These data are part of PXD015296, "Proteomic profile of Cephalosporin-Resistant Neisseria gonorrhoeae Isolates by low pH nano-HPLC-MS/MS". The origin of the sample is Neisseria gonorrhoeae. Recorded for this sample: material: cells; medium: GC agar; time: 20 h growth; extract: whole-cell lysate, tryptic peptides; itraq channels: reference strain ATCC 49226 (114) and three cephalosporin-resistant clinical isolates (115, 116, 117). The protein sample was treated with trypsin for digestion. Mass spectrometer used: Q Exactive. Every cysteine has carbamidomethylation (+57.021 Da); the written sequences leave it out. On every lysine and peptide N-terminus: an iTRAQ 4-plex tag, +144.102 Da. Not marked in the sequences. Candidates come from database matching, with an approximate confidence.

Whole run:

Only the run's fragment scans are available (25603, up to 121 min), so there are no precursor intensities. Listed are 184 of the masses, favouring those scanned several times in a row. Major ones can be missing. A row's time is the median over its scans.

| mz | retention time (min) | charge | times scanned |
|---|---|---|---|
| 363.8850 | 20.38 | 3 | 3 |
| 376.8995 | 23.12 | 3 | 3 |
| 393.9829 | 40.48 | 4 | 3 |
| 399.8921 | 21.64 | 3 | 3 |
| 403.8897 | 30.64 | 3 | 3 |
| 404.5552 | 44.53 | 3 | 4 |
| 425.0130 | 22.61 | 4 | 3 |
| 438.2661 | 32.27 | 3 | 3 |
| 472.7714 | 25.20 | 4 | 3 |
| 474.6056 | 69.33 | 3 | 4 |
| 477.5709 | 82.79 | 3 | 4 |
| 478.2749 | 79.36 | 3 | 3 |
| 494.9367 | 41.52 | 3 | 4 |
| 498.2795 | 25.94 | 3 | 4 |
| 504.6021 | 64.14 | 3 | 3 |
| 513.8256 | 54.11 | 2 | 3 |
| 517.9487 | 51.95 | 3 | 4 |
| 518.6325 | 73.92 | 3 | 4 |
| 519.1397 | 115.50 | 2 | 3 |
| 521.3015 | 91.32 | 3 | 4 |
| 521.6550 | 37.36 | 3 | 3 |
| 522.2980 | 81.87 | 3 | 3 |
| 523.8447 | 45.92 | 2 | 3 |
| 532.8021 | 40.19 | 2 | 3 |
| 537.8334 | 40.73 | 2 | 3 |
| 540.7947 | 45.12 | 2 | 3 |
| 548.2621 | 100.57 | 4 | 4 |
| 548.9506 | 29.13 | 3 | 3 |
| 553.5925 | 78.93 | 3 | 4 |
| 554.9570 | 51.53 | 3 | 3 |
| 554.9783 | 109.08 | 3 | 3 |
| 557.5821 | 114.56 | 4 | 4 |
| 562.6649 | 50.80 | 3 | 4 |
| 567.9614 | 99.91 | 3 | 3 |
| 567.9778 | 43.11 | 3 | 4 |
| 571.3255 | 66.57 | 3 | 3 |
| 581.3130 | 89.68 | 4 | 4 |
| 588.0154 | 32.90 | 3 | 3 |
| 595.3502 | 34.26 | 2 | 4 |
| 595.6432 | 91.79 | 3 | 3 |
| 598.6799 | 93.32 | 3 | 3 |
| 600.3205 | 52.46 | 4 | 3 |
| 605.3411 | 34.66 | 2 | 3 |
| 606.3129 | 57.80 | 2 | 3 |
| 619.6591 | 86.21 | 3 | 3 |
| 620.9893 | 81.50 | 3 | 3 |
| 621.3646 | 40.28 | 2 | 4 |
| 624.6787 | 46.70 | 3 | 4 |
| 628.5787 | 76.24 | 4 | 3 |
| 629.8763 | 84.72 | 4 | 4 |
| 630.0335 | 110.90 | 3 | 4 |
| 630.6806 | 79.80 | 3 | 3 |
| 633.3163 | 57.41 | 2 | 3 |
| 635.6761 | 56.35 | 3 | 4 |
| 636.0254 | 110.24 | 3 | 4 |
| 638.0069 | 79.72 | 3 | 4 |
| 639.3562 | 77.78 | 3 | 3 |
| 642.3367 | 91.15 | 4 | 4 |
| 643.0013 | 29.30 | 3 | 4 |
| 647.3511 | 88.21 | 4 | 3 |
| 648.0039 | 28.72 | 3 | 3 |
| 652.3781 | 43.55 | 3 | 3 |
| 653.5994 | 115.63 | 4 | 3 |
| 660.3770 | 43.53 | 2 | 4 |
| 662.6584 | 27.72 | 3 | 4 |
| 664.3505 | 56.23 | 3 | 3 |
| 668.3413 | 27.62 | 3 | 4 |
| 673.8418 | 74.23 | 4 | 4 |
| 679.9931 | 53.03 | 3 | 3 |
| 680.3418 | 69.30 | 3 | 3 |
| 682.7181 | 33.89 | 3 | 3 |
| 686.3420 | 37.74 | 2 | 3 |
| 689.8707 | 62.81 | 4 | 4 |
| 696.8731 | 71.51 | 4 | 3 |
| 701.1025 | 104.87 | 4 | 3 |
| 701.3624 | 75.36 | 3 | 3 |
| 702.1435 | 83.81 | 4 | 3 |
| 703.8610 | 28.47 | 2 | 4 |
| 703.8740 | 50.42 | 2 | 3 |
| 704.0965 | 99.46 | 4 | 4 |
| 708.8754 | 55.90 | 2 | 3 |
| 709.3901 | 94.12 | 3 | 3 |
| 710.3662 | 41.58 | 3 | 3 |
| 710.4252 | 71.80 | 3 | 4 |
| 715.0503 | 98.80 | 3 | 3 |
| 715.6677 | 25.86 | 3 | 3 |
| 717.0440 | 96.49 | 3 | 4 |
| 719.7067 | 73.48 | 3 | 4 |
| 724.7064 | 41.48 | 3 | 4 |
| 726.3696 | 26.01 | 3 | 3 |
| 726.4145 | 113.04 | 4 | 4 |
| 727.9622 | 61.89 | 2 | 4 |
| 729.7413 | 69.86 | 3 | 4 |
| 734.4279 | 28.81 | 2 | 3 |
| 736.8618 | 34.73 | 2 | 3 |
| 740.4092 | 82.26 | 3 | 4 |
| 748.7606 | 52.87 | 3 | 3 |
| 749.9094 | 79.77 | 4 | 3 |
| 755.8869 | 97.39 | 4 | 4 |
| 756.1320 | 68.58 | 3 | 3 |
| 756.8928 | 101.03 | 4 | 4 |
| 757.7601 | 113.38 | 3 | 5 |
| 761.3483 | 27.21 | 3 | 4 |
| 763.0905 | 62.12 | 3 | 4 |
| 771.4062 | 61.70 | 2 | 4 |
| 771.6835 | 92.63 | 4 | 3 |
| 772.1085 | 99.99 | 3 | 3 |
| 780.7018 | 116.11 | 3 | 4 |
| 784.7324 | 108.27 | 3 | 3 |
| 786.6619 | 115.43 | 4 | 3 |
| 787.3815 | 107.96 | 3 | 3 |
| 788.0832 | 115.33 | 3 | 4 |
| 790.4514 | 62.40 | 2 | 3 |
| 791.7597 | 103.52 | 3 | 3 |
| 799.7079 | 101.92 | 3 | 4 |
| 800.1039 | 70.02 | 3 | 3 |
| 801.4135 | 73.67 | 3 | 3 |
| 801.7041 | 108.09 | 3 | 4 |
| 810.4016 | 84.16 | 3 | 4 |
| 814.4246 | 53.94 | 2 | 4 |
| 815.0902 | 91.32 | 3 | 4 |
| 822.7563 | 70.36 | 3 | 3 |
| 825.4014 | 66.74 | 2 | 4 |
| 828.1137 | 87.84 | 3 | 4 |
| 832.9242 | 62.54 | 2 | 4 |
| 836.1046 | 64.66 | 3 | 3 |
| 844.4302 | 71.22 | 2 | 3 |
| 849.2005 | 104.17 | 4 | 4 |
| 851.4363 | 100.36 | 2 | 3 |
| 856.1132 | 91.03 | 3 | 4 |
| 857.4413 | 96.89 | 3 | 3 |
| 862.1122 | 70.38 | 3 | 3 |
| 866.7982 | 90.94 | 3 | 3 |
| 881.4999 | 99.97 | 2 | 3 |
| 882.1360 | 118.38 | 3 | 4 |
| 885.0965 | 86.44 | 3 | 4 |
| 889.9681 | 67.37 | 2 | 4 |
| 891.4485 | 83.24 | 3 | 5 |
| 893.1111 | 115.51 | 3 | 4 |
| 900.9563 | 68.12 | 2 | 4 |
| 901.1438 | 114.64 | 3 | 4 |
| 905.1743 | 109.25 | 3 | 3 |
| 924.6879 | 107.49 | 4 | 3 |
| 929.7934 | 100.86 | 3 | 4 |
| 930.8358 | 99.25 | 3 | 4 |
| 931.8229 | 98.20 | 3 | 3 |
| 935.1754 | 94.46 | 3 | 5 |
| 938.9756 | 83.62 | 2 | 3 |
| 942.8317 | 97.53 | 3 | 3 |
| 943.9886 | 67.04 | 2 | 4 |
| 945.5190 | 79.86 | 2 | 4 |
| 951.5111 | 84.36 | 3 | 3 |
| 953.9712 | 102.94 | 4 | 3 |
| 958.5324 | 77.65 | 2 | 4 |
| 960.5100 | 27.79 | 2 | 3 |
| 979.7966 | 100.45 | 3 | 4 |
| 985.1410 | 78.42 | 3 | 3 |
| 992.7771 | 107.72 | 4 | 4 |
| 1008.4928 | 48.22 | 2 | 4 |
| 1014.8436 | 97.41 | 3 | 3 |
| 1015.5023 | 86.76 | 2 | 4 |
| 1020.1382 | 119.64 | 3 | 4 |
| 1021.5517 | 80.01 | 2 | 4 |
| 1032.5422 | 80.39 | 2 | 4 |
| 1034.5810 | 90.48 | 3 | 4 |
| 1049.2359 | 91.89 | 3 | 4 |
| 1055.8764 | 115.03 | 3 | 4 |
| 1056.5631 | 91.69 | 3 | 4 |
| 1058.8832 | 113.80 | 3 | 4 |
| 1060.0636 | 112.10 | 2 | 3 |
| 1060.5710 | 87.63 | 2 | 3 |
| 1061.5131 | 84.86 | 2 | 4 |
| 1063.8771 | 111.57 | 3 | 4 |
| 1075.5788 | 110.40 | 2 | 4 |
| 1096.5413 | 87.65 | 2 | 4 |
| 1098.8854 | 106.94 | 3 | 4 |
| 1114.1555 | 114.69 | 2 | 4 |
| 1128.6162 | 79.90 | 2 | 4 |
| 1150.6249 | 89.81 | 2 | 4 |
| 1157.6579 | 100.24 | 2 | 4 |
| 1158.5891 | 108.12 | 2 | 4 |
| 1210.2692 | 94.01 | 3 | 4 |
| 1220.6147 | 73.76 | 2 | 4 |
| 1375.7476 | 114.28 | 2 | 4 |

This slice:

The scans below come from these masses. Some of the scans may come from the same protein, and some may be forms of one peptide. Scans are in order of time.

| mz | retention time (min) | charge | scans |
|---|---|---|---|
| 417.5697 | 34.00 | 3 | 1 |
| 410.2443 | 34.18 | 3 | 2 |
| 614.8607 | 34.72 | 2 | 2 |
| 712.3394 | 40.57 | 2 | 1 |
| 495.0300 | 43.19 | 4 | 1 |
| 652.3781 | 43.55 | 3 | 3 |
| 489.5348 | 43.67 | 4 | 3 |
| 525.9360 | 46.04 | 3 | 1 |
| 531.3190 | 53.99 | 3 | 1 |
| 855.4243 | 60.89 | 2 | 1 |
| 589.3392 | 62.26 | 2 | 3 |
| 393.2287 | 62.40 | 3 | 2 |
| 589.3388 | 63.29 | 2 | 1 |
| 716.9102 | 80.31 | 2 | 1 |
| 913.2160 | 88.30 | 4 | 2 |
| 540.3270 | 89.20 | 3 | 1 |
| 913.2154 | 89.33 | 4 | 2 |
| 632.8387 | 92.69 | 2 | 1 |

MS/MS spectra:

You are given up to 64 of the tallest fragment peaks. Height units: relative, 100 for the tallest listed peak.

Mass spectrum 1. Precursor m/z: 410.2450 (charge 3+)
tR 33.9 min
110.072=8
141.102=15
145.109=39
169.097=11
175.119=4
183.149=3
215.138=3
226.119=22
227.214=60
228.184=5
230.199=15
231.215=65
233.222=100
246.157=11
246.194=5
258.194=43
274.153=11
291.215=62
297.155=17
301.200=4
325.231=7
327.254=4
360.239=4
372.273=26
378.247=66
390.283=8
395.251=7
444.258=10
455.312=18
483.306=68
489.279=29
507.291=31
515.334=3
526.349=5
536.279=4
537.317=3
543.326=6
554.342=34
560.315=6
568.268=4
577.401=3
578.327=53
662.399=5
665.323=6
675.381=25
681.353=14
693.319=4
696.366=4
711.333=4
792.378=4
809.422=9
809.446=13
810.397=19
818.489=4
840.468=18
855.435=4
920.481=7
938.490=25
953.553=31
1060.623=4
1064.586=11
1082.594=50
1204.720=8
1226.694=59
Best hit: LPQAPAESK
Conf.: good, 90%
Fragment ions: {"141.102": "internal AP-CO", "145.109": "intact tag", "169.097": "internal AP", "226.119": "internal PQ", "230.199": "a(1)+", "258.194": "b(1)+", "291.215": "y(1)+", "297.155": "internal PQA", "327.254": "a(2)+", "360.239": "y(2)-H2O+", "378.247": "y(2)+", "455.312": "a(3)+", "483.306": "b(3)+", "489.279": "y(3)-H2O+", "507.291": "y(3)+", "526.349": "a(4)+", "537.317": "b(4)-NH3+", "554.342": "b(4)+", "560.315": "y(4)-H2O+", "578.327": "y(4)+", "675.381": "y(5)+"}

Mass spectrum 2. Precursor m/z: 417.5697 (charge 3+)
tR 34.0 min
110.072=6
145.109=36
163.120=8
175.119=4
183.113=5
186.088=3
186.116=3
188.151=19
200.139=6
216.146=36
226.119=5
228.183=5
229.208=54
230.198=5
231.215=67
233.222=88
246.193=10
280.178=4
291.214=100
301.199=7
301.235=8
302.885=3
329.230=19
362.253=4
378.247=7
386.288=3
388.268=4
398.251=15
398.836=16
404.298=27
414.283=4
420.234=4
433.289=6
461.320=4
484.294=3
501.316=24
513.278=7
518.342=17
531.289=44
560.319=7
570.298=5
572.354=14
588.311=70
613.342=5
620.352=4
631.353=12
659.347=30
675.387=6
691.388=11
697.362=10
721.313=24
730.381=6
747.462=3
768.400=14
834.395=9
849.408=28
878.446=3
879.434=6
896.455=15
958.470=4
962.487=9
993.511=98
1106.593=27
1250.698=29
Relative to scan 1, the neutral mass is about 21.97 Da heavier. The peaks in common include that scan's y(1)+ and y(2)+. Shifted by that mass: scan 1's y(5)+ to 697.362.
Best hit: LPQAPAESK plus a sodium ion in place of a proton (+21.982 Da), site not determined
Conf.: good, 90%
Fragment ions: {"145.109": "intact tag", "230.198": "a(1)+", "291.214": "y(1)+", "378.247": "y(2)+", "697.362": "y(5)+", "768.400": "y(6)+", "878.446": "y(7)-H2O+", "879.434": "y(7)-NH3+", "896.455": "y(7)+", "993.511": "y(8)+", "1250.698": "prec+"}

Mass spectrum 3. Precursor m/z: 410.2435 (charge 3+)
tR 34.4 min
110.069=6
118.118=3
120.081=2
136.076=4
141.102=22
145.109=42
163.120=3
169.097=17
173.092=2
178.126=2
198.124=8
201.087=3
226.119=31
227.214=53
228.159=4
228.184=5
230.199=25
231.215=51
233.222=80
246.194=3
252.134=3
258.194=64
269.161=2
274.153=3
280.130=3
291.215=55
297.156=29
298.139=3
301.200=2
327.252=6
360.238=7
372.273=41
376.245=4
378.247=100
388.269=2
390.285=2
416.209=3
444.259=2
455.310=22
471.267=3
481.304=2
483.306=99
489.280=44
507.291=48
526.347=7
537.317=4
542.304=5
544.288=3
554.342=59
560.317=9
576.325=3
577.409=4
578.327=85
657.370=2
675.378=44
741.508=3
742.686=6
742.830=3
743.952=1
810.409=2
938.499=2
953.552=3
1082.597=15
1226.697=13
Same precursor as scan 1. Shared peaks include scan 1's b(1)+, b(3)+, b(4)+, y(1)+, y(2)+, y(3)+, y(4)+ and y(5)+.
Best hit: LPQAPAESK
Conf.: firm, 99%
Fragment ions: {"141.102": "internal AP-CO", "145.109": "intact tag", "169.097": "internal AP", "173.092": "internal AE-CO", "198.124": "internal PQ-CO", "201.087": "internal AE", "226.119": "internal PQ", "230.199": "a(1)+", "258.194": "b(1)+", "280.130": "internal PAE-H2O", "291.215": "y(1)+", "297.156": "internal PQA", "298.139": "internal PAE", "327.252": "a(2)+", "360.238": "y(2)-H2O+", "378.247": "y(2)+", "455.310": "a(3)+", "483.306": "b(3)+", "489.280": "y(3)-H2O+", "507.291": "y(3)+", "526.347": "a(4)+", "537.317": "b(4)-NH3+", "554.342": "b(4)+", "560.317": "y(4)-H2O+", "578.327": "y(4)+", "657.370": "y(5)-H2O+", "675.378": "y(5)+", "938.499": "b(8)+"}

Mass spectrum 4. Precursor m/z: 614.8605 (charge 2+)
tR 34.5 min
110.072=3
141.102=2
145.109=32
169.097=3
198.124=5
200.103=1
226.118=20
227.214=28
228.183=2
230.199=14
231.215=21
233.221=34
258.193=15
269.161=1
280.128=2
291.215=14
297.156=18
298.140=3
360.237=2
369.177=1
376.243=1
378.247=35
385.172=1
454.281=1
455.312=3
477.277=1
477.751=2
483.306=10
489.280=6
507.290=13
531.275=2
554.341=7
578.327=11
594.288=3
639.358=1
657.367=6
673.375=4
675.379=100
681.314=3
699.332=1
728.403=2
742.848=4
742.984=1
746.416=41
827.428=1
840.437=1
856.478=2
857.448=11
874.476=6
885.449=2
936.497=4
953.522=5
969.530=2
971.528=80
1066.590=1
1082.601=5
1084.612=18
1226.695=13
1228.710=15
The same neutral mass as scan 3, in a different charge state and at about the same time. Recurring here: scan 3's b(1)+, b(3)+, b(4)+, y(1)+, y(2)+, y(3)+, y(4)+ and y(5)+.
Best hit: LPQAPAESK
Conf.: firm, 99%
Fragment ions: {"141.102": "internal AP-CO", "145.109": "intact tag", "169.097": "internal AP", "198.124": "internal PQ-CO", "200.103": "internal QA", "226.118": "internal PQ", "230.199": "a(1)+", "258.193": "b(1)+", "280.128": "internal PAE-H2O", "291.215": "y(1)+", "297.156": "internal PQA", "298.140": "internal PAE", "360.237": "y(2)-H2O+", "369.177": "internal APAE", "378.247": "y(2)+", "385.172": "internal PAES", "455.312": "a(3)+", "477.751": "y(8)-NH3++", "483.306": "b(3)+", "489.280": "y(3)-H2O+", "507.290": "y(3)+", "554.341": "b(4)+", "578.327": "y(4)+", "594.288": "internal PQAPAE", "657.367": "y(5)-H2O+", "675.379": "y(5)+", "728.403": "y(6)-H2O+", "746.416": "y(6)+", "857.448": "y(7)-NH3+", "874.476": "y(7)+", "953.522": "y(8)-H2O+", "971.528": "y(8)+", "1228.710": "prec+"}

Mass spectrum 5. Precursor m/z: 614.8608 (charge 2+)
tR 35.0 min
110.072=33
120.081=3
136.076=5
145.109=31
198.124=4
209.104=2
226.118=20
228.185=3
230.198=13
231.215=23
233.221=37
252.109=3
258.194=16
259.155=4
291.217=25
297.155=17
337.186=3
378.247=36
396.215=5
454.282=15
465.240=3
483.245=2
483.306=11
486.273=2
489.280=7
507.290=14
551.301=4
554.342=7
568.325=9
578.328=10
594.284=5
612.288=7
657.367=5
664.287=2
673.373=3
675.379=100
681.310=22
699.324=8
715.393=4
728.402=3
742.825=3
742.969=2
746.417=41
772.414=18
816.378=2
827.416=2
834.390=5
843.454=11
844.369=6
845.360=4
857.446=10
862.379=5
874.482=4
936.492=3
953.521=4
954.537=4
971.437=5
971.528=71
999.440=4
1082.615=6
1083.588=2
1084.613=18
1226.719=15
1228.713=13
The same precursor as scan 4. Recurring here: that scan's y(1)+, y(2)+, y(3)+, y(4)+, y(5)+, y(6)+, y(7)+ and y(8)+.
Best hit: LPQAPAESK
Conf.: firm, 99%
Fragment ions: {"145.109": "intact tag", "198.124": "internal PQ-CO", "226.118": "internal PQ", "230.198": "a(1)+", "258.194": "b(1)+", "291.217": "y(1)+", "297.155": "internal PQA", "378.247": "y(2)+", "483.306": "b(3)+", "486.273": "y(8)++", "489.280": "y(3)-H2O+", "507.290": "y(3)+", "554.342": "b(4)+", "578.328": "y(4)+", "657.367": "y(5)-H2O+", "675.379": "y(5)+", "728.402": "y(6)-H2O+", "746.417": "y(6)+", "857.446": "y(7)-NH3+", "874.482": "y(7)+", "953.521": "y(8)-H2O+", "971.528": "y(8)+", "1228.713": "prec+"}

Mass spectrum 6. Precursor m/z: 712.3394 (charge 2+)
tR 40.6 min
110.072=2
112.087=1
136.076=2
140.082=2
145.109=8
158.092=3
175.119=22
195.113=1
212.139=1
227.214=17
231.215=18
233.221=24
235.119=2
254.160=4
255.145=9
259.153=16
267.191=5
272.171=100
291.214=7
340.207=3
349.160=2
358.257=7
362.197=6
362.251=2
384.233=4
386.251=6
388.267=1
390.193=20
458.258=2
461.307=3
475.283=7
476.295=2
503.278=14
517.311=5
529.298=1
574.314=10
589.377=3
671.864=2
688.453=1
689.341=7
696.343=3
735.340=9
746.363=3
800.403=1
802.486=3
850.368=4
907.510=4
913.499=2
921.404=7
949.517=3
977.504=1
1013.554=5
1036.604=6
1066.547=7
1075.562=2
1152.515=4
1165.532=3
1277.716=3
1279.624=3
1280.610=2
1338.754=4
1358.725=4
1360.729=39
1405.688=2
Best hit: NMIAN(deam)GYQDPR
Conf.: firm, 99%
Fragment ions: {"112.087": "imm R-NH3", "136.076": "imm Y", "145.109": "intact tag", "158.092": "y(1)-NH3+", "175.119": "y(1)+", "254.160": "y(2)-H2O+", "255.145": "y(2)-NH3+", "259.153": "b(1)+", "272.171": "y(2)+", "362.197": "a(2)+", "390.193": "b(2)+", "475.283": "a(3)+", "503.278": "b(3)+", "574.314": "b(4)+", "689.341": "b(5)+", "735.340": "y(6)+", "746.363": "b(6)+", "850.368": "y(7)+", "921.404": "y(8)+", "1152.515": "b(9)+", "1165.532": "y(10)+"}

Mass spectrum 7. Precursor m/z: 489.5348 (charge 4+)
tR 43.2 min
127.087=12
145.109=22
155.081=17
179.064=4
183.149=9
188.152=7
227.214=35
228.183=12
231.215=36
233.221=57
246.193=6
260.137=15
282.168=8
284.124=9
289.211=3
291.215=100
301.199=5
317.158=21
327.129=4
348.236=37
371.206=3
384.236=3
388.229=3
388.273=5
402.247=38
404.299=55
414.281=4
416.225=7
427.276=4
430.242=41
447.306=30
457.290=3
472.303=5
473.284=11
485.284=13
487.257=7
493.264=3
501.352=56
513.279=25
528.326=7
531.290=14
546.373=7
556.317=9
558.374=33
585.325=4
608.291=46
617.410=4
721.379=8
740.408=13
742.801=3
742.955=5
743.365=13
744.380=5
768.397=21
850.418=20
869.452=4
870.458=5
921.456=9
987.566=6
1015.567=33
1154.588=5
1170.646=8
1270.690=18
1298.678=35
Best hit: DGITPDKPGEVGPIK
Conf.: firm, 99%
Fragment ions: {"127.087": "internal PG-CO", "145.109": "intact tag", "155.081": "internal PG", "260.137": "b(1)+", "284.124": "internal PGE", "291.215": "y(1)+", "317.158": "b(2)+", "388.229": "internal DK", "402.247": "a(3)+", "404.299": "y(2)+", "427.276": "internal KPG", "430.242": "b(3)+", "485.284": "internal PDK", "501.352": "y(3)+", "513.279": "b(4)-H2O+", "531.290": "b(4)+", "558.374": "y(4)+", "585.325": "b(9)++", "743.365": "b(6)+", "768.397": "internal PDKPGE", "987.566": "a(7)+", "1015.567": "b(7)+", "1270.690": "a(10)+", "1298.678": "b(10)+"}

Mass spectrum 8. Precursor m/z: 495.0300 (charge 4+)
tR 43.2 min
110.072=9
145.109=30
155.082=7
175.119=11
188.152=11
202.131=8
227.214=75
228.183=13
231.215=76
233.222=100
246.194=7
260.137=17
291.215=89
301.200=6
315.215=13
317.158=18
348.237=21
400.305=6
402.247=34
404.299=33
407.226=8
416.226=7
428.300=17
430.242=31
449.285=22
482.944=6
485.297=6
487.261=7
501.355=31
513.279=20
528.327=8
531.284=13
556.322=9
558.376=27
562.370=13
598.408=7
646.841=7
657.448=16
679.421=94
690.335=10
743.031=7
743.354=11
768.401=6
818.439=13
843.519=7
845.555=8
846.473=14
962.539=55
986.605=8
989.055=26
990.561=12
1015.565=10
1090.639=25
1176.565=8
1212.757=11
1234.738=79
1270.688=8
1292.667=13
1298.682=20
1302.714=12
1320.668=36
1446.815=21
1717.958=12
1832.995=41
Against scan 7, the neutral mass is about 21.98 Da heavier. Recurring here: that scan's b(2)+, b(3)+, b(4)+, b(7)+, y(1)+, y(2)+, y(3)+ and y(4)+. Shifted by that mass: scan 7's b(10)+ to 1320.668.
Best hit: DGITPDKPGEVGPIK plus a sodium ion in place of a proton (+21.982 Da), site not determined
Conf.: good, 90%
Fragment ions: {"145.109": "intact tag", "260.137": "b(1)+", "291.215": "y(1)+", "317.158": "b(2)+", "402.247": "a(3)+", "404.299": "y(2)+", "430.242": "b(3)+", "482.944": "y(11)+++", "501.355": "y(3)+", "513.279": "b(4)-H2O+", "531.284": "b(4)+", "558.376": "y(4)+", "657.448": "y(5)+", "962.539": "y(8)+", "989.055": "prec++", "1015.565": "b(7)+", "1234.738": "y(9)+", "1292.667": "a(10)+", "1320.668": "b(10)+", "1446.815": "y(11)+", "1717.958": "y(14)+"}

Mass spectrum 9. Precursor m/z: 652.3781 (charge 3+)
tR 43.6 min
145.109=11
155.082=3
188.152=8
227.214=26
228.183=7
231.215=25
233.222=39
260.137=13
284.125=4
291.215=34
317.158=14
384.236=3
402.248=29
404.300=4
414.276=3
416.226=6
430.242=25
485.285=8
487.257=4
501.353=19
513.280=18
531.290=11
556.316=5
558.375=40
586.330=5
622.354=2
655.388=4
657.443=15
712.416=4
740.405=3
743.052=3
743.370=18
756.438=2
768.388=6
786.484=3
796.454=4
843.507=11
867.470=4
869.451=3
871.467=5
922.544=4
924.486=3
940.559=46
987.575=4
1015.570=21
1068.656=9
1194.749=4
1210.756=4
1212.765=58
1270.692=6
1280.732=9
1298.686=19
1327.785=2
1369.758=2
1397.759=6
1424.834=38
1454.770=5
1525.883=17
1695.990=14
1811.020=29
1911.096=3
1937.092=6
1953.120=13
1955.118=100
Same neutral mass as scan 7, at another charge and at about the same time. The peaks in common include scan 7's b(4)+, b(6)+, b(7)+, b(10)+, y(1)+, y(2)+, y(3)+ and y(4)+.
Best hit: DGITPDKPGEVGPIK
Conf.: firm, 99%
Fragment ions: {"145.109": "intact tag", "155.082": "internal PG", "260.137": "b(1)+", "284.125": "internal PGE", "291.215": "y(1)+", "317.158": "b(2)+", "402.248": "a(3)+", "404.300": "y(2)+", "430.242": "b(3)+", "485.285": "internal PDK", "501.353": "y(3)+", "513.280": "b(4)-H2O+", "531.290": "b(4)+", "558.375": "y(4)+", "586.330": "internal TPDK", "655.388": "y(10)-H2O++", "657.443": "y(5)+", "743.370": "b(6)+", "786.484": "y(6)+", "843.507": "y(7)+", "922.544": "y(8)-H2O+", "940.559": "y(8)+", "987.575": "a(7)+", "1015.570": "b(7)+", "1194.749": "y(9)-H2O+", "1212.765": "y(9)+", "1270.692": "a(10)+", "1298.686": "b(10)+", "1327.785": "y(10)+", "1369.758": "a(11)+", "1397.759": "b(11)+", "1424.834": "y(11)+", "1454.770": "b(12)+", "1525.883": "y(12)+", "1695.990": "y(14)+", "1955.118": "prec+"}

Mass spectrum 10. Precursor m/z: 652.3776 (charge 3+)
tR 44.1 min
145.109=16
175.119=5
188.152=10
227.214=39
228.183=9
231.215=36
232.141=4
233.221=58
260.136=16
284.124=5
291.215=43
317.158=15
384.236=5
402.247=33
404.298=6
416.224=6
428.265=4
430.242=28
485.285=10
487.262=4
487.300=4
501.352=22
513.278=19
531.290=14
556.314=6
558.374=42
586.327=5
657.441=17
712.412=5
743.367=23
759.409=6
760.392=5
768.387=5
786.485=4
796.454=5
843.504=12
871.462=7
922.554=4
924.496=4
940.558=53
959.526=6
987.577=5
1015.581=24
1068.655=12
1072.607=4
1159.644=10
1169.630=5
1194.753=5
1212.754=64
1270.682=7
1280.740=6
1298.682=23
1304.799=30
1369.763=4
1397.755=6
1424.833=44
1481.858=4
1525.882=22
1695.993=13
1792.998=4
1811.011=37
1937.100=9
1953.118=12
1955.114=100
The same neutral mass as scan 7, at another charge. The peaks in common include scan 7's b(3)+, b(4)+, b(6)+, b(10)+, y(1)+, y(2)+, y(3)+ and y(4)+.
Best hit: DGITPDKPGEVGPIK
Conf.: firm, 99%
Fragment ions: {"145.109": "intact tag", "232.141": "a(1)+", "260.136": "b(1)+", "284.124": "internal PGE", "291.215": "y(1)+", "317.158": "b(2)+", "402.247": "a(3)+", "404.298": "y(2)+", "430.242": "b(3)+", "485.285": "internal PDK", "501.352": "y(3)+", "513.278": "b(4)-H2O+", "531.290": "b(4)+", "558.374": "y(4)+", "586.327": "internal TPDK", "657.441": "y(5)+", "743.367": "b(6)+", "786.485": "y(6)+", "843.504": "y(7)+", "922.554": "y(8)-H2O+", "940.558": "y(8)+", "1169.630": "b(9)+", "1194.753": "y(9)-H2O+", "1212.754": "y(9)+", "1270.682": "a(10)+", "1298.682": "b(10)+", "1369.763": "a(11)+", "1397.755": "b(11)+", "1424.833": "y(11)+", "1525.882": "y(12)+", "1695.993": "y(14)+", "1955.114": "prec+"}
Likely also present: SLTVSANAQLR/2 at m/z 652.38, with y(1)+ 175.119, y(4)+ 487.300, y(7)+ 759.409, y(9)+ 959.526, y(10)+ 1072.607

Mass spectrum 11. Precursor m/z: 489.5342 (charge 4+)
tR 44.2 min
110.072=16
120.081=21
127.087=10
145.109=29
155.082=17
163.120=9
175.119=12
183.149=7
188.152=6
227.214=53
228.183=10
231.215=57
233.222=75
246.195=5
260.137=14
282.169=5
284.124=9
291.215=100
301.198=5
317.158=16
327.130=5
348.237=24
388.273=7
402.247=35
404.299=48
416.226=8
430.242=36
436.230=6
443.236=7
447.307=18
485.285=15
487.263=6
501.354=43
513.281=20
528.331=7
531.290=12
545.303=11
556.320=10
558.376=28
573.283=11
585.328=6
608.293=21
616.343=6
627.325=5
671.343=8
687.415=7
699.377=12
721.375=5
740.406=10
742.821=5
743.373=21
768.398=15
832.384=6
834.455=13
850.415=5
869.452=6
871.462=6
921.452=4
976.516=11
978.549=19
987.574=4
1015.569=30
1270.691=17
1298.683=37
The same precursor as scan 7. Shared peaks include scan 7's b(6)+, b(7)+, b(9)++, b(10)+, y(1)+, y(2)+, y(3)+ and y(4)+.
Best hit: DGITPDKPGEVGPIK
Conf.: firm, 99%
Fragment ions: {"127.087": "internal PG-CO", "145.109": "intact tag", "155.082": "internal PG", "260.137": "b(1)+", "284.124": "internal PGE", "291.215": "y(1)+", "317.158": "b(2)+", "402.247": "a(3)+", "404.299": "y(2)+", "430.242": "b(3)+", "485.285": "prec-NH3++++", "501.354": "y(3)+", "513.281": "b(4)-H2O+", "531.290": "b(4)+", "556.320": "internal KPGE", "558.376": "y(4)+", "585.328": "b(9)++", "699.377": "b(11)++", "743.373": "b(6)+", "768.398": "internal PDKPGE", "987.574": "a(7)+", "1015.569": "b(7)+", "1270.691": "a(10)+", "1298.683": "b(10)+"}

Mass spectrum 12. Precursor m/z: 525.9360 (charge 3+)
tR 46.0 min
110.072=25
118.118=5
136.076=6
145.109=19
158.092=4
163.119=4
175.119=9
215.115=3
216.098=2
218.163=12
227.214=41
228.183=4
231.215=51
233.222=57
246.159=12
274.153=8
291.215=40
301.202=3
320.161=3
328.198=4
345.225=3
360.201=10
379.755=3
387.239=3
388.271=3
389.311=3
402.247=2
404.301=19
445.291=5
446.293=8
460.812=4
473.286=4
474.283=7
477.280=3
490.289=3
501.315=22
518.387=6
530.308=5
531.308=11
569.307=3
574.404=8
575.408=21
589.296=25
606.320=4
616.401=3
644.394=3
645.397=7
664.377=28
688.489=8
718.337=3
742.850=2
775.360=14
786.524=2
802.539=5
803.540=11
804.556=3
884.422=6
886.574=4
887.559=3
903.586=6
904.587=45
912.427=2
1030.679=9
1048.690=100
Best hit: ELSDEGHYGVLGR
Conf.: firm, 99%
Fragment ions: {"110.072": "imm H", "136.076": "imm Y", "145.109": "intact tag", "158.092": "y(1)-NH3+", "175.119": "y(1)+", "215.115": "y(2)-NH3+", "246.159": "a(1)+", "274.153": "b(1)+", "320.161": "internal YGV", "328.198": "y(3)-NH3+", "345.225": "y(3)+", "387.239": "b(2)+", "501.315": "y(5)+", "589.296": "b(4)+", "664.377": "y(6)+", "718.337": "b(5)+", "775.360": "b(6)+", "884.422": "a(7)+", "912.427": "b(7)+"}

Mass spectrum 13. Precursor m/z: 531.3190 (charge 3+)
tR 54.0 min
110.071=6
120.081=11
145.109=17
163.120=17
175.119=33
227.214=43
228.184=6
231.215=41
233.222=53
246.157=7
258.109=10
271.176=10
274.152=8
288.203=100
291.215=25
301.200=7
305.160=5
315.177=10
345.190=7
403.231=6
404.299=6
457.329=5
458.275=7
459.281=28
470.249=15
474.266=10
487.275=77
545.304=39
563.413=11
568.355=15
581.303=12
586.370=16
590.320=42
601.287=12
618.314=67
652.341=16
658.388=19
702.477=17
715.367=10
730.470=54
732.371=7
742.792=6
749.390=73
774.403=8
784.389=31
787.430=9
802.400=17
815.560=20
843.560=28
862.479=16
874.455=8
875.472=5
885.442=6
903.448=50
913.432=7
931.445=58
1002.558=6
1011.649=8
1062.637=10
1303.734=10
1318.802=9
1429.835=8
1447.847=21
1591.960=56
Best hit: EALKLPASTAFR
Conf.: firm, 99%
Fragment ions: {"120.081": "imm F", "145.109": "intact tag", "175.119": "y(1)+", "246.157": "a(1)+", "274.152": "b(1)+", "305.160": "y(2)-NH3+", "345.190": "b(2)+", "457.329": "internal ALK", "458.275": "b(3)+", "581.303": "y(5)+", "652.341": "y(6)+", "702.477": "a(4)+", "730.470": "b(4)+", "732.371": "y(7)-NH3+", "749.390": "y(7)+", "815.560": "a(5)+", "843.560": "b(5)+", "862.479": "y(8)+", "1011.649": "b(7)+", "1318.802": "y(11)+"}
Likely also present: RGEMPSEIAADLR/3 at m/z 530.28, with y(2)+ 288.203, y(3)+ 403.231, y(4)+ 474.266, b(3)+ 487.275, y(5)+ 545.304, b(4)+ 618.314, y(6)+ 658.388, b(5)+ 715.367, y(7)+ 787.430, b(6)+ 802.400, b(7)+ 931.445

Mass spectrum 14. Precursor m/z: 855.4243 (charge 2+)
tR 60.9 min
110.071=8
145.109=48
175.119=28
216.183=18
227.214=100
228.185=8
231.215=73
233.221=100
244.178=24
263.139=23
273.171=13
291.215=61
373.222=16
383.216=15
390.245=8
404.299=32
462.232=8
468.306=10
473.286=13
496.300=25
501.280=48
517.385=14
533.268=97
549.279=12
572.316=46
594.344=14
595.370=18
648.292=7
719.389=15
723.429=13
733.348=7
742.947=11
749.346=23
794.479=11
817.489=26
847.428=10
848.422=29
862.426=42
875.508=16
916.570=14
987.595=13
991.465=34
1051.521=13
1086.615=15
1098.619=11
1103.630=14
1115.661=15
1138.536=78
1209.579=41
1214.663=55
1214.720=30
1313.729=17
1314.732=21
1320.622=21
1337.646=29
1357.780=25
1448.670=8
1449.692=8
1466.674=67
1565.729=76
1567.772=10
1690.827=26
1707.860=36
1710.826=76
Best hit: VEQAFELTDASAER
Conf.: firm, 99%
Fragment ions: {"145.109": "intact tag", "175.119": "y(1)+", "216.183": "a(1)+", "244.178": "b(1)+", "373.222": "b(2)+", "462.232": "y(4)+", "473.286": "a(3)+", "501.280": "b(3)+", "533.268": "y(5)+", "572.316": "b(4)+", "648.292": "y(6)+", "719.389": "b(5)+", "749.346": "y(7)+", "848.422": "b(6)+", "862.426": "y(8)+", "991.465": "y(9)+", "1138.536": "y(10)+", "1209.579": "y(11)+", "1320.622": "y(12)-NH3+", "1337.646": "y(12)+", "1448.670": "y(13)-H2O+", "1466.674": "y(13)+"}
Likely also present: THLVQAVGNELLK/2 at m/z 855.51, with y(1)+ 291.215, b(2)+ 383.216, y(2)+ 404.299, b(3)+ 496.300, y(3)+ 517.385, b(4)+ 595.370, b(5)+ 723.429, y(6)+ 817.489, y(8)+ 987.595, y(9)+ 1115.661, y(10)+ 1214.720

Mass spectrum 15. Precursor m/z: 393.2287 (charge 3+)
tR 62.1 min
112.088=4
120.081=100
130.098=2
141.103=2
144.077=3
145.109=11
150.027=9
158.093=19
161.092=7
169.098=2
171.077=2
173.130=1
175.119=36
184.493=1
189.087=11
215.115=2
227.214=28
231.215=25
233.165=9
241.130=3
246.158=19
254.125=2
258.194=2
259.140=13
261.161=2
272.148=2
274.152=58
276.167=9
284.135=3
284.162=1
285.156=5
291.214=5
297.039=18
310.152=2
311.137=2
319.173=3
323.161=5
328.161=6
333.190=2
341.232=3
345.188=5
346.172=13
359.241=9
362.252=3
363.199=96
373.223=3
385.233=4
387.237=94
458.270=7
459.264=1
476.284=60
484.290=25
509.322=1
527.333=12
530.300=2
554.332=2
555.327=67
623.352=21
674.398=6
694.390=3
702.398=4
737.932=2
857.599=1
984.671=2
Best hit: ELPAFISTR
Conf.: firm, 99%
Fragment ions: {"112.088": "imm R-NH3", "120.081": "imm F", "141.103": "internal PA-CO", "145.109": "intact tag", "158.093": "y(1)-NH3+", "161.092": "internal ST-CO", "169.098": "internal PA", "171.077": "internal ST-H2O", "175.119": "y(1)+", "189.087": "internal ST", "233.165": "internal FI-CO", "246.158": "a(1)+", "259.140": "y(2)-NH3+", "261.161": "internal FI", "274.152": "b(1)+", "276.167": "y(2)+", "345.188": "y(3)-H2O+", "346.172": "y(3)-NH3+", "359.241": "a(2)+", "363.199": "y(3)+", "387.237": "b(2)+", "458.270": "y(4)-H2O+", "476.284": "y(4)+", "484.290": "b(3)+", "527.333": "a(4)+", "555.327": "b(4)+", "623.352": "y(5)+", "674.398": "a(5)+", "694.390": "y(6)+", "702.398": "b(5)+"}

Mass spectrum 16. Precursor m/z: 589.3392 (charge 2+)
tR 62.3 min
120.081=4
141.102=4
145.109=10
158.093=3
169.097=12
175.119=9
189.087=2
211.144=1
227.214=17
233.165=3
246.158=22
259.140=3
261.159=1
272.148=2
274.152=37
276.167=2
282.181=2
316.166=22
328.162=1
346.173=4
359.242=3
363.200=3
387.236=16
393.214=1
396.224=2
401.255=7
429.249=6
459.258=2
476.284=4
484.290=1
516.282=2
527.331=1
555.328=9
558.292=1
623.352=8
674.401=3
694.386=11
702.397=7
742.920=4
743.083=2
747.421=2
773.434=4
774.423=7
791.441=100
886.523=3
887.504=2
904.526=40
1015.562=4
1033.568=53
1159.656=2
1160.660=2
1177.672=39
The same neutral mass as scan 15, at another charge and at about the same time. Recurring here: that scan's b(4)+, b(5)+, y(1)+, y(2)+, y(3)+, y(4)+, y(5)+ and y(6)+.
Best hit: ELPAFISTR
Conf.: firm, 99%
Fragment ions: {"120.081": "imm F", "141.102": "internal PA-CO", "145.109": "intact tag", "158.093": "y(1)-NH3+", "169.097": "internal PA", "175.119": "y(1)+", "189.087": "internal ST", "211.144": "internal LP", "233.165": "internal FI-CO", "246.158": "a(1)+", "259.140": "y(2)-NH3+", "261.159": "internal FI", "274.152": "b(1)+", "276.167": "y(2)+", "282.181": "internal LPA", "316.166": "internal PAF", "346.173": "y(3)-NH3+", "359.242": "a(2)+", "363.200": "y(3)+", "387.236": "b(2)+", "396.224": "y(7)++", "429.249": "internal LPAF", "459.258": "y(4)-NH3+", "476.284": "y(4)+", "484.290": "b(3)+", "516.282": "internal PAFIS", "527.331": "a(4)+", "555.328": "b(4)+", "623.352": "y(5)+", "674.401": "a(5)+", "694.386": "y(6)+", "702.397": "b(5)+", "773.434": "y(7)-H2O+", "774.423": "y(7)-NH3+", "791.441": "y(7)+", "886.523": "y(8)-H2O+", "887.504": "y(8)-NH3+", "904.526": "y(8)+", "1177.672": "prec+"}

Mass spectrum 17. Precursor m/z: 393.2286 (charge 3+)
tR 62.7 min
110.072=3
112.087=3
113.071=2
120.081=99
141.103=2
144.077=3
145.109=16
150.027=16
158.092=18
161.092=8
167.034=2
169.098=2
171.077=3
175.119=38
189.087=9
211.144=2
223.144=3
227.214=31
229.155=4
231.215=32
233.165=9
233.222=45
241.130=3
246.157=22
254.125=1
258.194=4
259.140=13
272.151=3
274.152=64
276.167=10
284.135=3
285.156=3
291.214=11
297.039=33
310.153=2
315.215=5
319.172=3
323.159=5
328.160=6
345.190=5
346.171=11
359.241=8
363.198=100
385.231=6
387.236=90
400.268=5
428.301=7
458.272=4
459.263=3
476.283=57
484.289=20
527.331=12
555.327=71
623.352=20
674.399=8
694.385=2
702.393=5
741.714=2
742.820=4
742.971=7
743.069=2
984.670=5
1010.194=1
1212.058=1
The same neutral mass as scan 16, at another charge and at about the same time. The peaks in common include scan 16's b(4)+, b(5)+, y(1)+, y(2)+, y(3)+, y(4)+, y(5)+ and y(6)+.
Best hit: ELPAFISTR
Conf.: firm, 99%
Fragment ions: {"112.087": "imm R-NH3", "120.081": "imm F", "141.103": "internal PA-CO", "145.109": "intact tag", "158.092": "y(1)-NH3+", "161.092": "internal ST-CO", "169.098": "internal PA", "171.077": "internal ST-H2O", "175.119": "y(1)+", "189.087": "internal ST", "211.144": "internal LP", "246.157": "a(1)+", "259.140": "y(2)-NH3+", "274.152": "b(1)+", "276.167": "y(2)+", "345.190": "y(3)-H2O+", "346.171": "y(3)-NH3+", "359.241": "a(2)+", "363.198": "y(3)+", "387.236": "b(2)+", "458.272": "y(4)-H2O+", "476.283": "y(4)+", "484.289": "b(3)+", "527.331": "a(4)+", "555.327": "b(4)+", "623.352": "y(5)+", "674.399": "a(5)+", "694.385": "y(6)+", "702.393": "b(5)+"}

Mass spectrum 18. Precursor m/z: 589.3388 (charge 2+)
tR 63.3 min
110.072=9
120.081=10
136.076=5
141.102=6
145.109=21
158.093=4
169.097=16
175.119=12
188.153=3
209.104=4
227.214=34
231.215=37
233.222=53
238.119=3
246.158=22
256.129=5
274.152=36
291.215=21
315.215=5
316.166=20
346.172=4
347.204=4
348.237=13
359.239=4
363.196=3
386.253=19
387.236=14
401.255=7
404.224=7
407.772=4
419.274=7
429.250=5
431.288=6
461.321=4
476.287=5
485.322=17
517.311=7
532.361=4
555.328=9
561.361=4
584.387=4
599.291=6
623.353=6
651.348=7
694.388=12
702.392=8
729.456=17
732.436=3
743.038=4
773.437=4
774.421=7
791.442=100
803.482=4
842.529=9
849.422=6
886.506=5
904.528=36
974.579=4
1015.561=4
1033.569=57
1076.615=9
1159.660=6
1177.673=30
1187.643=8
Same precursor as scan 16. Recurring here: that scan's b(5)+, y(1)+, y(3)+, y(4)+, y(5)+, y(6)+, y(7)+ and y(8)+.
Best hit: ELPAFISTR
Conf.: firm, 99%
Fragment ions: {"120.081": "imm F", "145.109": "intact tag", "158.093": "y(1)-NH3+", "175.119": "y(1)+", "246.158": "a(1)+", "274.152": "b(1)+", "316.166": "internal PAF", "346.172": "y(3)-NH3+", "359.239": "a(2)+", "363.196": "y(3)+", "387.236": "b(2)+", "429.250": "internal LPAF", "476.287": "y(4)+", "555.328": "b(4)+", "623.353": "y(5)+", "694.388": "y(6)+", "702.392": "b(5)+", "773.437": "y(7)-H2O+", "774.421": "y(7)-NH3+", "791.442": "y(7)+", "904.528": "y(8)+", "1177.673": "prec+"}

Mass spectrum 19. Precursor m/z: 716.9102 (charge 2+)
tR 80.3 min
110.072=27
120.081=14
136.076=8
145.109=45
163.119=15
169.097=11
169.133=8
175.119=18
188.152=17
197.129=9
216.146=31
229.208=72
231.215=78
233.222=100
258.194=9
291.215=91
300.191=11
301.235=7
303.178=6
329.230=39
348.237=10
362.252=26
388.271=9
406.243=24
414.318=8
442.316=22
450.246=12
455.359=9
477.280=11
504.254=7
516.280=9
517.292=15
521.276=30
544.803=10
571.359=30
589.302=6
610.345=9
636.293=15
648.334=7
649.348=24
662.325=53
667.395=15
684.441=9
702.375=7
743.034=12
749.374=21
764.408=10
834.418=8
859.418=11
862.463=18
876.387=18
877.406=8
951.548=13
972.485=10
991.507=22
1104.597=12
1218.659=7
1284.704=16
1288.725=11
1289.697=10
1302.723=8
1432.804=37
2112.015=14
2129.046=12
Best hit: ALIELLDDDK
Conf.: firm, 99%
Fragment ions: {"145.109": "intact tag", "188.152": "a(1)+", "216.146": "b(1)+", "291.215": "y(1)+", "301.235": "a(2)+", "329.230": "b(2)+", "406.243": "y(2)+", "414.318": "a(3)+", "442.316": "b(3)+", "521.276": "y(3)+", "571.359": "b(4)+", "636.293": "y(4)+", "684.441": "b(5)+", "749.374": "y(5)+", "862.463": "y(6)+", "991.507": "y(7)+", "1104.597": "y(8)+"}

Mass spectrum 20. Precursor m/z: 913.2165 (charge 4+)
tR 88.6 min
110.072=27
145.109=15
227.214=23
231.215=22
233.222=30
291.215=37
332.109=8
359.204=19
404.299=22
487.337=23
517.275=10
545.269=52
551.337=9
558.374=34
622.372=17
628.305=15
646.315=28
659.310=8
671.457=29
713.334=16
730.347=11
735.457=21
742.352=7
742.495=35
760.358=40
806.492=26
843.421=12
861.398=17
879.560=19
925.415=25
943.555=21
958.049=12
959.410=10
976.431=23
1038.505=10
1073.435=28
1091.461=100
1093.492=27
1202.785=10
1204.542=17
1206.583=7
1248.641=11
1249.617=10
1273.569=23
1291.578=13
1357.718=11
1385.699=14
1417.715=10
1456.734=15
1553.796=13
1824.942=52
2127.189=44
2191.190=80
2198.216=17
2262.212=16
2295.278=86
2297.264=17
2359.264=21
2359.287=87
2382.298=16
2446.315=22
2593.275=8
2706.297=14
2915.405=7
Best hit: VDGETNTDDLSPAPDAWSRPDIPLHALAM(ox)LK
Conf.: firm, 99%
Fragment ions: {"110.072": "imm H", "145.109": "intact tag", "291.215": "y(1)+", "332.109": "internal TDD", "359.204": "b(2)+", "404.299": "y(2)+", "487.337": "y(3)-CH4SO+", "517.275": "a(4)+", "545.269": "b(4)+", "551.337": "y(3)+", "558.374": "y(4)-CH4SO+", "622.372": "y(4)+", "628.305": "b(5)-H2O+", "646.315": "b(5)+", "671.457": "y(5)-CH4SO+", "713.334": "internal PDAWSR", "735.457": "y(5)+", "742.352": "b(6)-H2O+", "742.495": "y(6)-CH4SO+", "760.358": "b(6)+", "806.492": "y(6)+", "861.398": "b(7)+", "879.560": "y(7)-CH4SO+", "943.555": "y(7)+", "959.410": "b(8)-NH3+", "976.431": "b(8)+", "1073.435": "b(9)-H2O+", "1091.461": "b(9)+", "1204.542": "b(10)+", "1273.569": "b(11)-H2O+", "1291.578": "b(11)+", "2127.189": "y(18)-CH4SO+", "2191.190": "y(18)+", "2198.216": "y(19)-CH4SO+", "2262.212": "y(19)+", "2295.278": "y(20)-CH4SO+", "2359.264": "y(20)+", "2382.298": "y(21)-CH4SO+", "2446.315": "y(21)+", "2915.405": "b(26)+"}

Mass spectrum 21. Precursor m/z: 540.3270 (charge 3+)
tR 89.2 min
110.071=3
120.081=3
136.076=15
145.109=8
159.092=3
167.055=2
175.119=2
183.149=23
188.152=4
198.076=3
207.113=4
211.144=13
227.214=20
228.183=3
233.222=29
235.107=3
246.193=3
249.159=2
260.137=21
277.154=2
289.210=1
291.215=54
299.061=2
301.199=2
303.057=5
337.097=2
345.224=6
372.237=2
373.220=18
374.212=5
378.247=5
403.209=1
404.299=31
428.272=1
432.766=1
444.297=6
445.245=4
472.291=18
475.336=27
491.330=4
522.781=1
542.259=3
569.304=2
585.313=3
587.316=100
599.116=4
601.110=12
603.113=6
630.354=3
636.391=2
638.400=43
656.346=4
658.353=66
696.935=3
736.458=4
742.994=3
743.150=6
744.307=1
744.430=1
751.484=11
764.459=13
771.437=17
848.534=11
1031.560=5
Best hit: DLVN(deam)AIPLYAIK
Conf.: firm, 99%
Fragment ions: {"136.076": "imm Y", "145.109": "intact tag", "183.149": "internal IP-CO", "207.113": "internal YA-CO", "211.144": "internal IP", "235.107": "internal YA", "249.159": "internal LY-CO", "260.137": "b(1)+", "277.154": "internal LY", "291.215": "y(1)+", "345.224": "a(2)+", "373.220": "b(2)+", "404.299": "y(2)+", "444.297": "a(3)+", "445.245": "internal PLYA", "472.291": "b(3)+", "475.336": "y(3)+", "569.304": "b(4)-H2O+", "587.316": "b(4)+", "630.354": "a(5)+", "638.400": "y(4)+", "658.353": "b(5)+", "751.484": "y(5)+", "771.437": "b(6)+", "848.534": "y(6)+"}

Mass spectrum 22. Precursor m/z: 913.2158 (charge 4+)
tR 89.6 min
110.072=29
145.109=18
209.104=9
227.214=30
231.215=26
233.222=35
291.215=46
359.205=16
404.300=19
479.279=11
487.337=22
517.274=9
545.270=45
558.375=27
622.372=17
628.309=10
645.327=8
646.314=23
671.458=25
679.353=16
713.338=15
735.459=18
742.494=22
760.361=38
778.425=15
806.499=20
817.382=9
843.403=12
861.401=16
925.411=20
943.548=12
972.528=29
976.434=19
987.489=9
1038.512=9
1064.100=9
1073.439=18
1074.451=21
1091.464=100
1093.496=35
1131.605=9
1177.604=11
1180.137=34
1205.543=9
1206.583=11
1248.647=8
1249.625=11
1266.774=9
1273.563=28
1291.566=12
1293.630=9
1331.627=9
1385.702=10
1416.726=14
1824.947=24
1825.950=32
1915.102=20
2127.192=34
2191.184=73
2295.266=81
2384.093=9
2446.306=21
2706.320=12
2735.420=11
Same precursor as scan 20. The peaks in common include that scan's y(1)+, y(2)+, y(4)+, y(5)+, y(6)+, y(7)+, y(18)+ and y(21)+.
Best hit: VDGETNTDDLSPAPDAWSRPDIPLHALAM(ox)LK
Conf.: firm, 99%
Fragment ions: {"110.072": "imm H", "145.109": "intact tag", "209.104": "internal HA", "291.215": "y(1)+", "359.205": "b(2)+", "404.300": "y(2)+", "487.337": "y(3)-CH4SO+", "517.274": "a(4)+", "545.270": "b(4)+", "558.375": "y(4)-CH4SO+", "622.372": "y(4)+", "628.309": "b(5)-H2O+", "646.314": "b(5)+", "671.458": "y(5)-CH4SO+", "713.338": "internal PDAWSR", "735.459": "y(5)+", "742.494": "y(6)-CH4SO+", "760.361": "b(6)+", "806.499": "y(6)+", "843.403": "b(7)-H2O+", "861.401": "b(7)+", "943.548": "y(7)+", "976.434": "b(8)+", "1091.464": "b(9)+", "1131.605": "y(19)++", "1180.137": "y(20)++", "1266.774": "y(10)+", "1273.563": "b(11)-H2O+", "1915.102": "y(16)-CH4SO+", "2127.192": "y(18)-CH4SO+", "2191.184": "y(18)+", "2295.266": "y(20)-CH4SO+", "2384.093": "b(21)+", "2446.306": "y(21)+"}
Likely also present: TNDVAGDGTTTATVLAQSIVAEGMK/3 at m/z 913.47, with y(3)+ 479.279, y(5)+ 679.353, y(6)+ 778.425, b(7)+ 817.382

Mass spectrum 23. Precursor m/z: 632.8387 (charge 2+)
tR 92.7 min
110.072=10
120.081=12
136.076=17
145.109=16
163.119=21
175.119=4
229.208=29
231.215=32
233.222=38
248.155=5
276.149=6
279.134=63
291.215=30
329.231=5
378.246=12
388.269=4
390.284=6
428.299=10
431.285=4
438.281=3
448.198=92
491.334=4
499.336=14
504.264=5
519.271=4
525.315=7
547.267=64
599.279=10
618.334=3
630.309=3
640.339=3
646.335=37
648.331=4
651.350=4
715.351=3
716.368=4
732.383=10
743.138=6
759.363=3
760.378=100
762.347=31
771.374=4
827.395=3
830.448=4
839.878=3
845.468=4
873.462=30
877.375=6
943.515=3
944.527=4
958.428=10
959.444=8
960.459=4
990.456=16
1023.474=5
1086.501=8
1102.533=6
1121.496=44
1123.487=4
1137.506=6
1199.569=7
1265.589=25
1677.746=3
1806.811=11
Best hit: MGDVVNILPY
Conf.: firm, 99%
Fragment ions: {"136.076": "imm Y", "145.109": "intact tag", "248.155": "a(1)+", "276.149": "b(1)+", "279.134": "y(2)+", "448.198": "b(3)+", "519.271": "a(4)+", "547.267": "b(4)+", "646.335": "b(5)+", "732.383": "a(6)+", "760.378": "b(6)+", "845.468": "a(7)+", "873.462": "b(7)+"}

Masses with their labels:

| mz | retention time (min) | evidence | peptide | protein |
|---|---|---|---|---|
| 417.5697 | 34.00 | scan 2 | LPQAPAESK with a sodium ion in place of a proton (+21.982 Da) (unlocalised) | acnB |
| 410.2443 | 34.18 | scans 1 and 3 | LPQAPAESK | acnB |
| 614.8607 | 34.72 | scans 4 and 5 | LPQAPAESK | acnB |
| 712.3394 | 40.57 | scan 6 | NMIAN(deam)GYQDPR | acnB |
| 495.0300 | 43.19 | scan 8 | DGITPDKPGEVGPIK plus a sodium ion in place of a proton (+21.982 Da), site not determined | acnB |
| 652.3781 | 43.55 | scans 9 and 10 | DGITPDKPGEVGPIK | acnB |
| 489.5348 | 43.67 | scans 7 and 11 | DGITPDKPGEVGPIK | acnB |
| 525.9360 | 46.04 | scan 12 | ELSDEGHYGVLGR | acnB |
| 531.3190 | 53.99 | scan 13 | EALKLPASTAFR | acnB |
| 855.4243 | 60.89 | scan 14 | VEQAFELTDASAER | acnB |
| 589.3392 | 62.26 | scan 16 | ELPAFISTR | acnB |
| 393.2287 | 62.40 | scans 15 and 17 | ELPAFISTR | acnB |
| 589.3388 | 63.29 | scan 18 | ELPAFISTR | acnB |
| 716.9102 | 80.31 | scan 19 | ALIELLDDDK | acnB |
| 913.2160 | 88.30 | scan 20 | VDGETNTDDLSPAPDAWSRPDIPLHALAM(ox)LK | acnB |
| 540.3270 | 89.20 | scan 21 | DLVN(deam)AIPLYAIK | acnB |
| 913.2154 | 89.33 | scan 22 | VDGETNTDDLSPAPDAWSRPDIPLHALAM(ox)LK | acnB |
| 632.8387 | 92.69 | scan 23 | MGDVVNILPY | acnB |

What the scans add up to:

- Scans 1, 2, 3, 4, 5, 6, 7, 8, 9, 10, 11, 12, 13, 14, 15, 16, 17, 18, 19, 20, 21, 22 and 23: 11 peptides of Aconitate hydratase B (acnB, A0A1D3FFS9). These scans cover residues 101-110, 173-203, 207-221, 303-312, 357-377, 460-468, 549-560, 590-603, 630-640 and 747-759 of its 861 residues.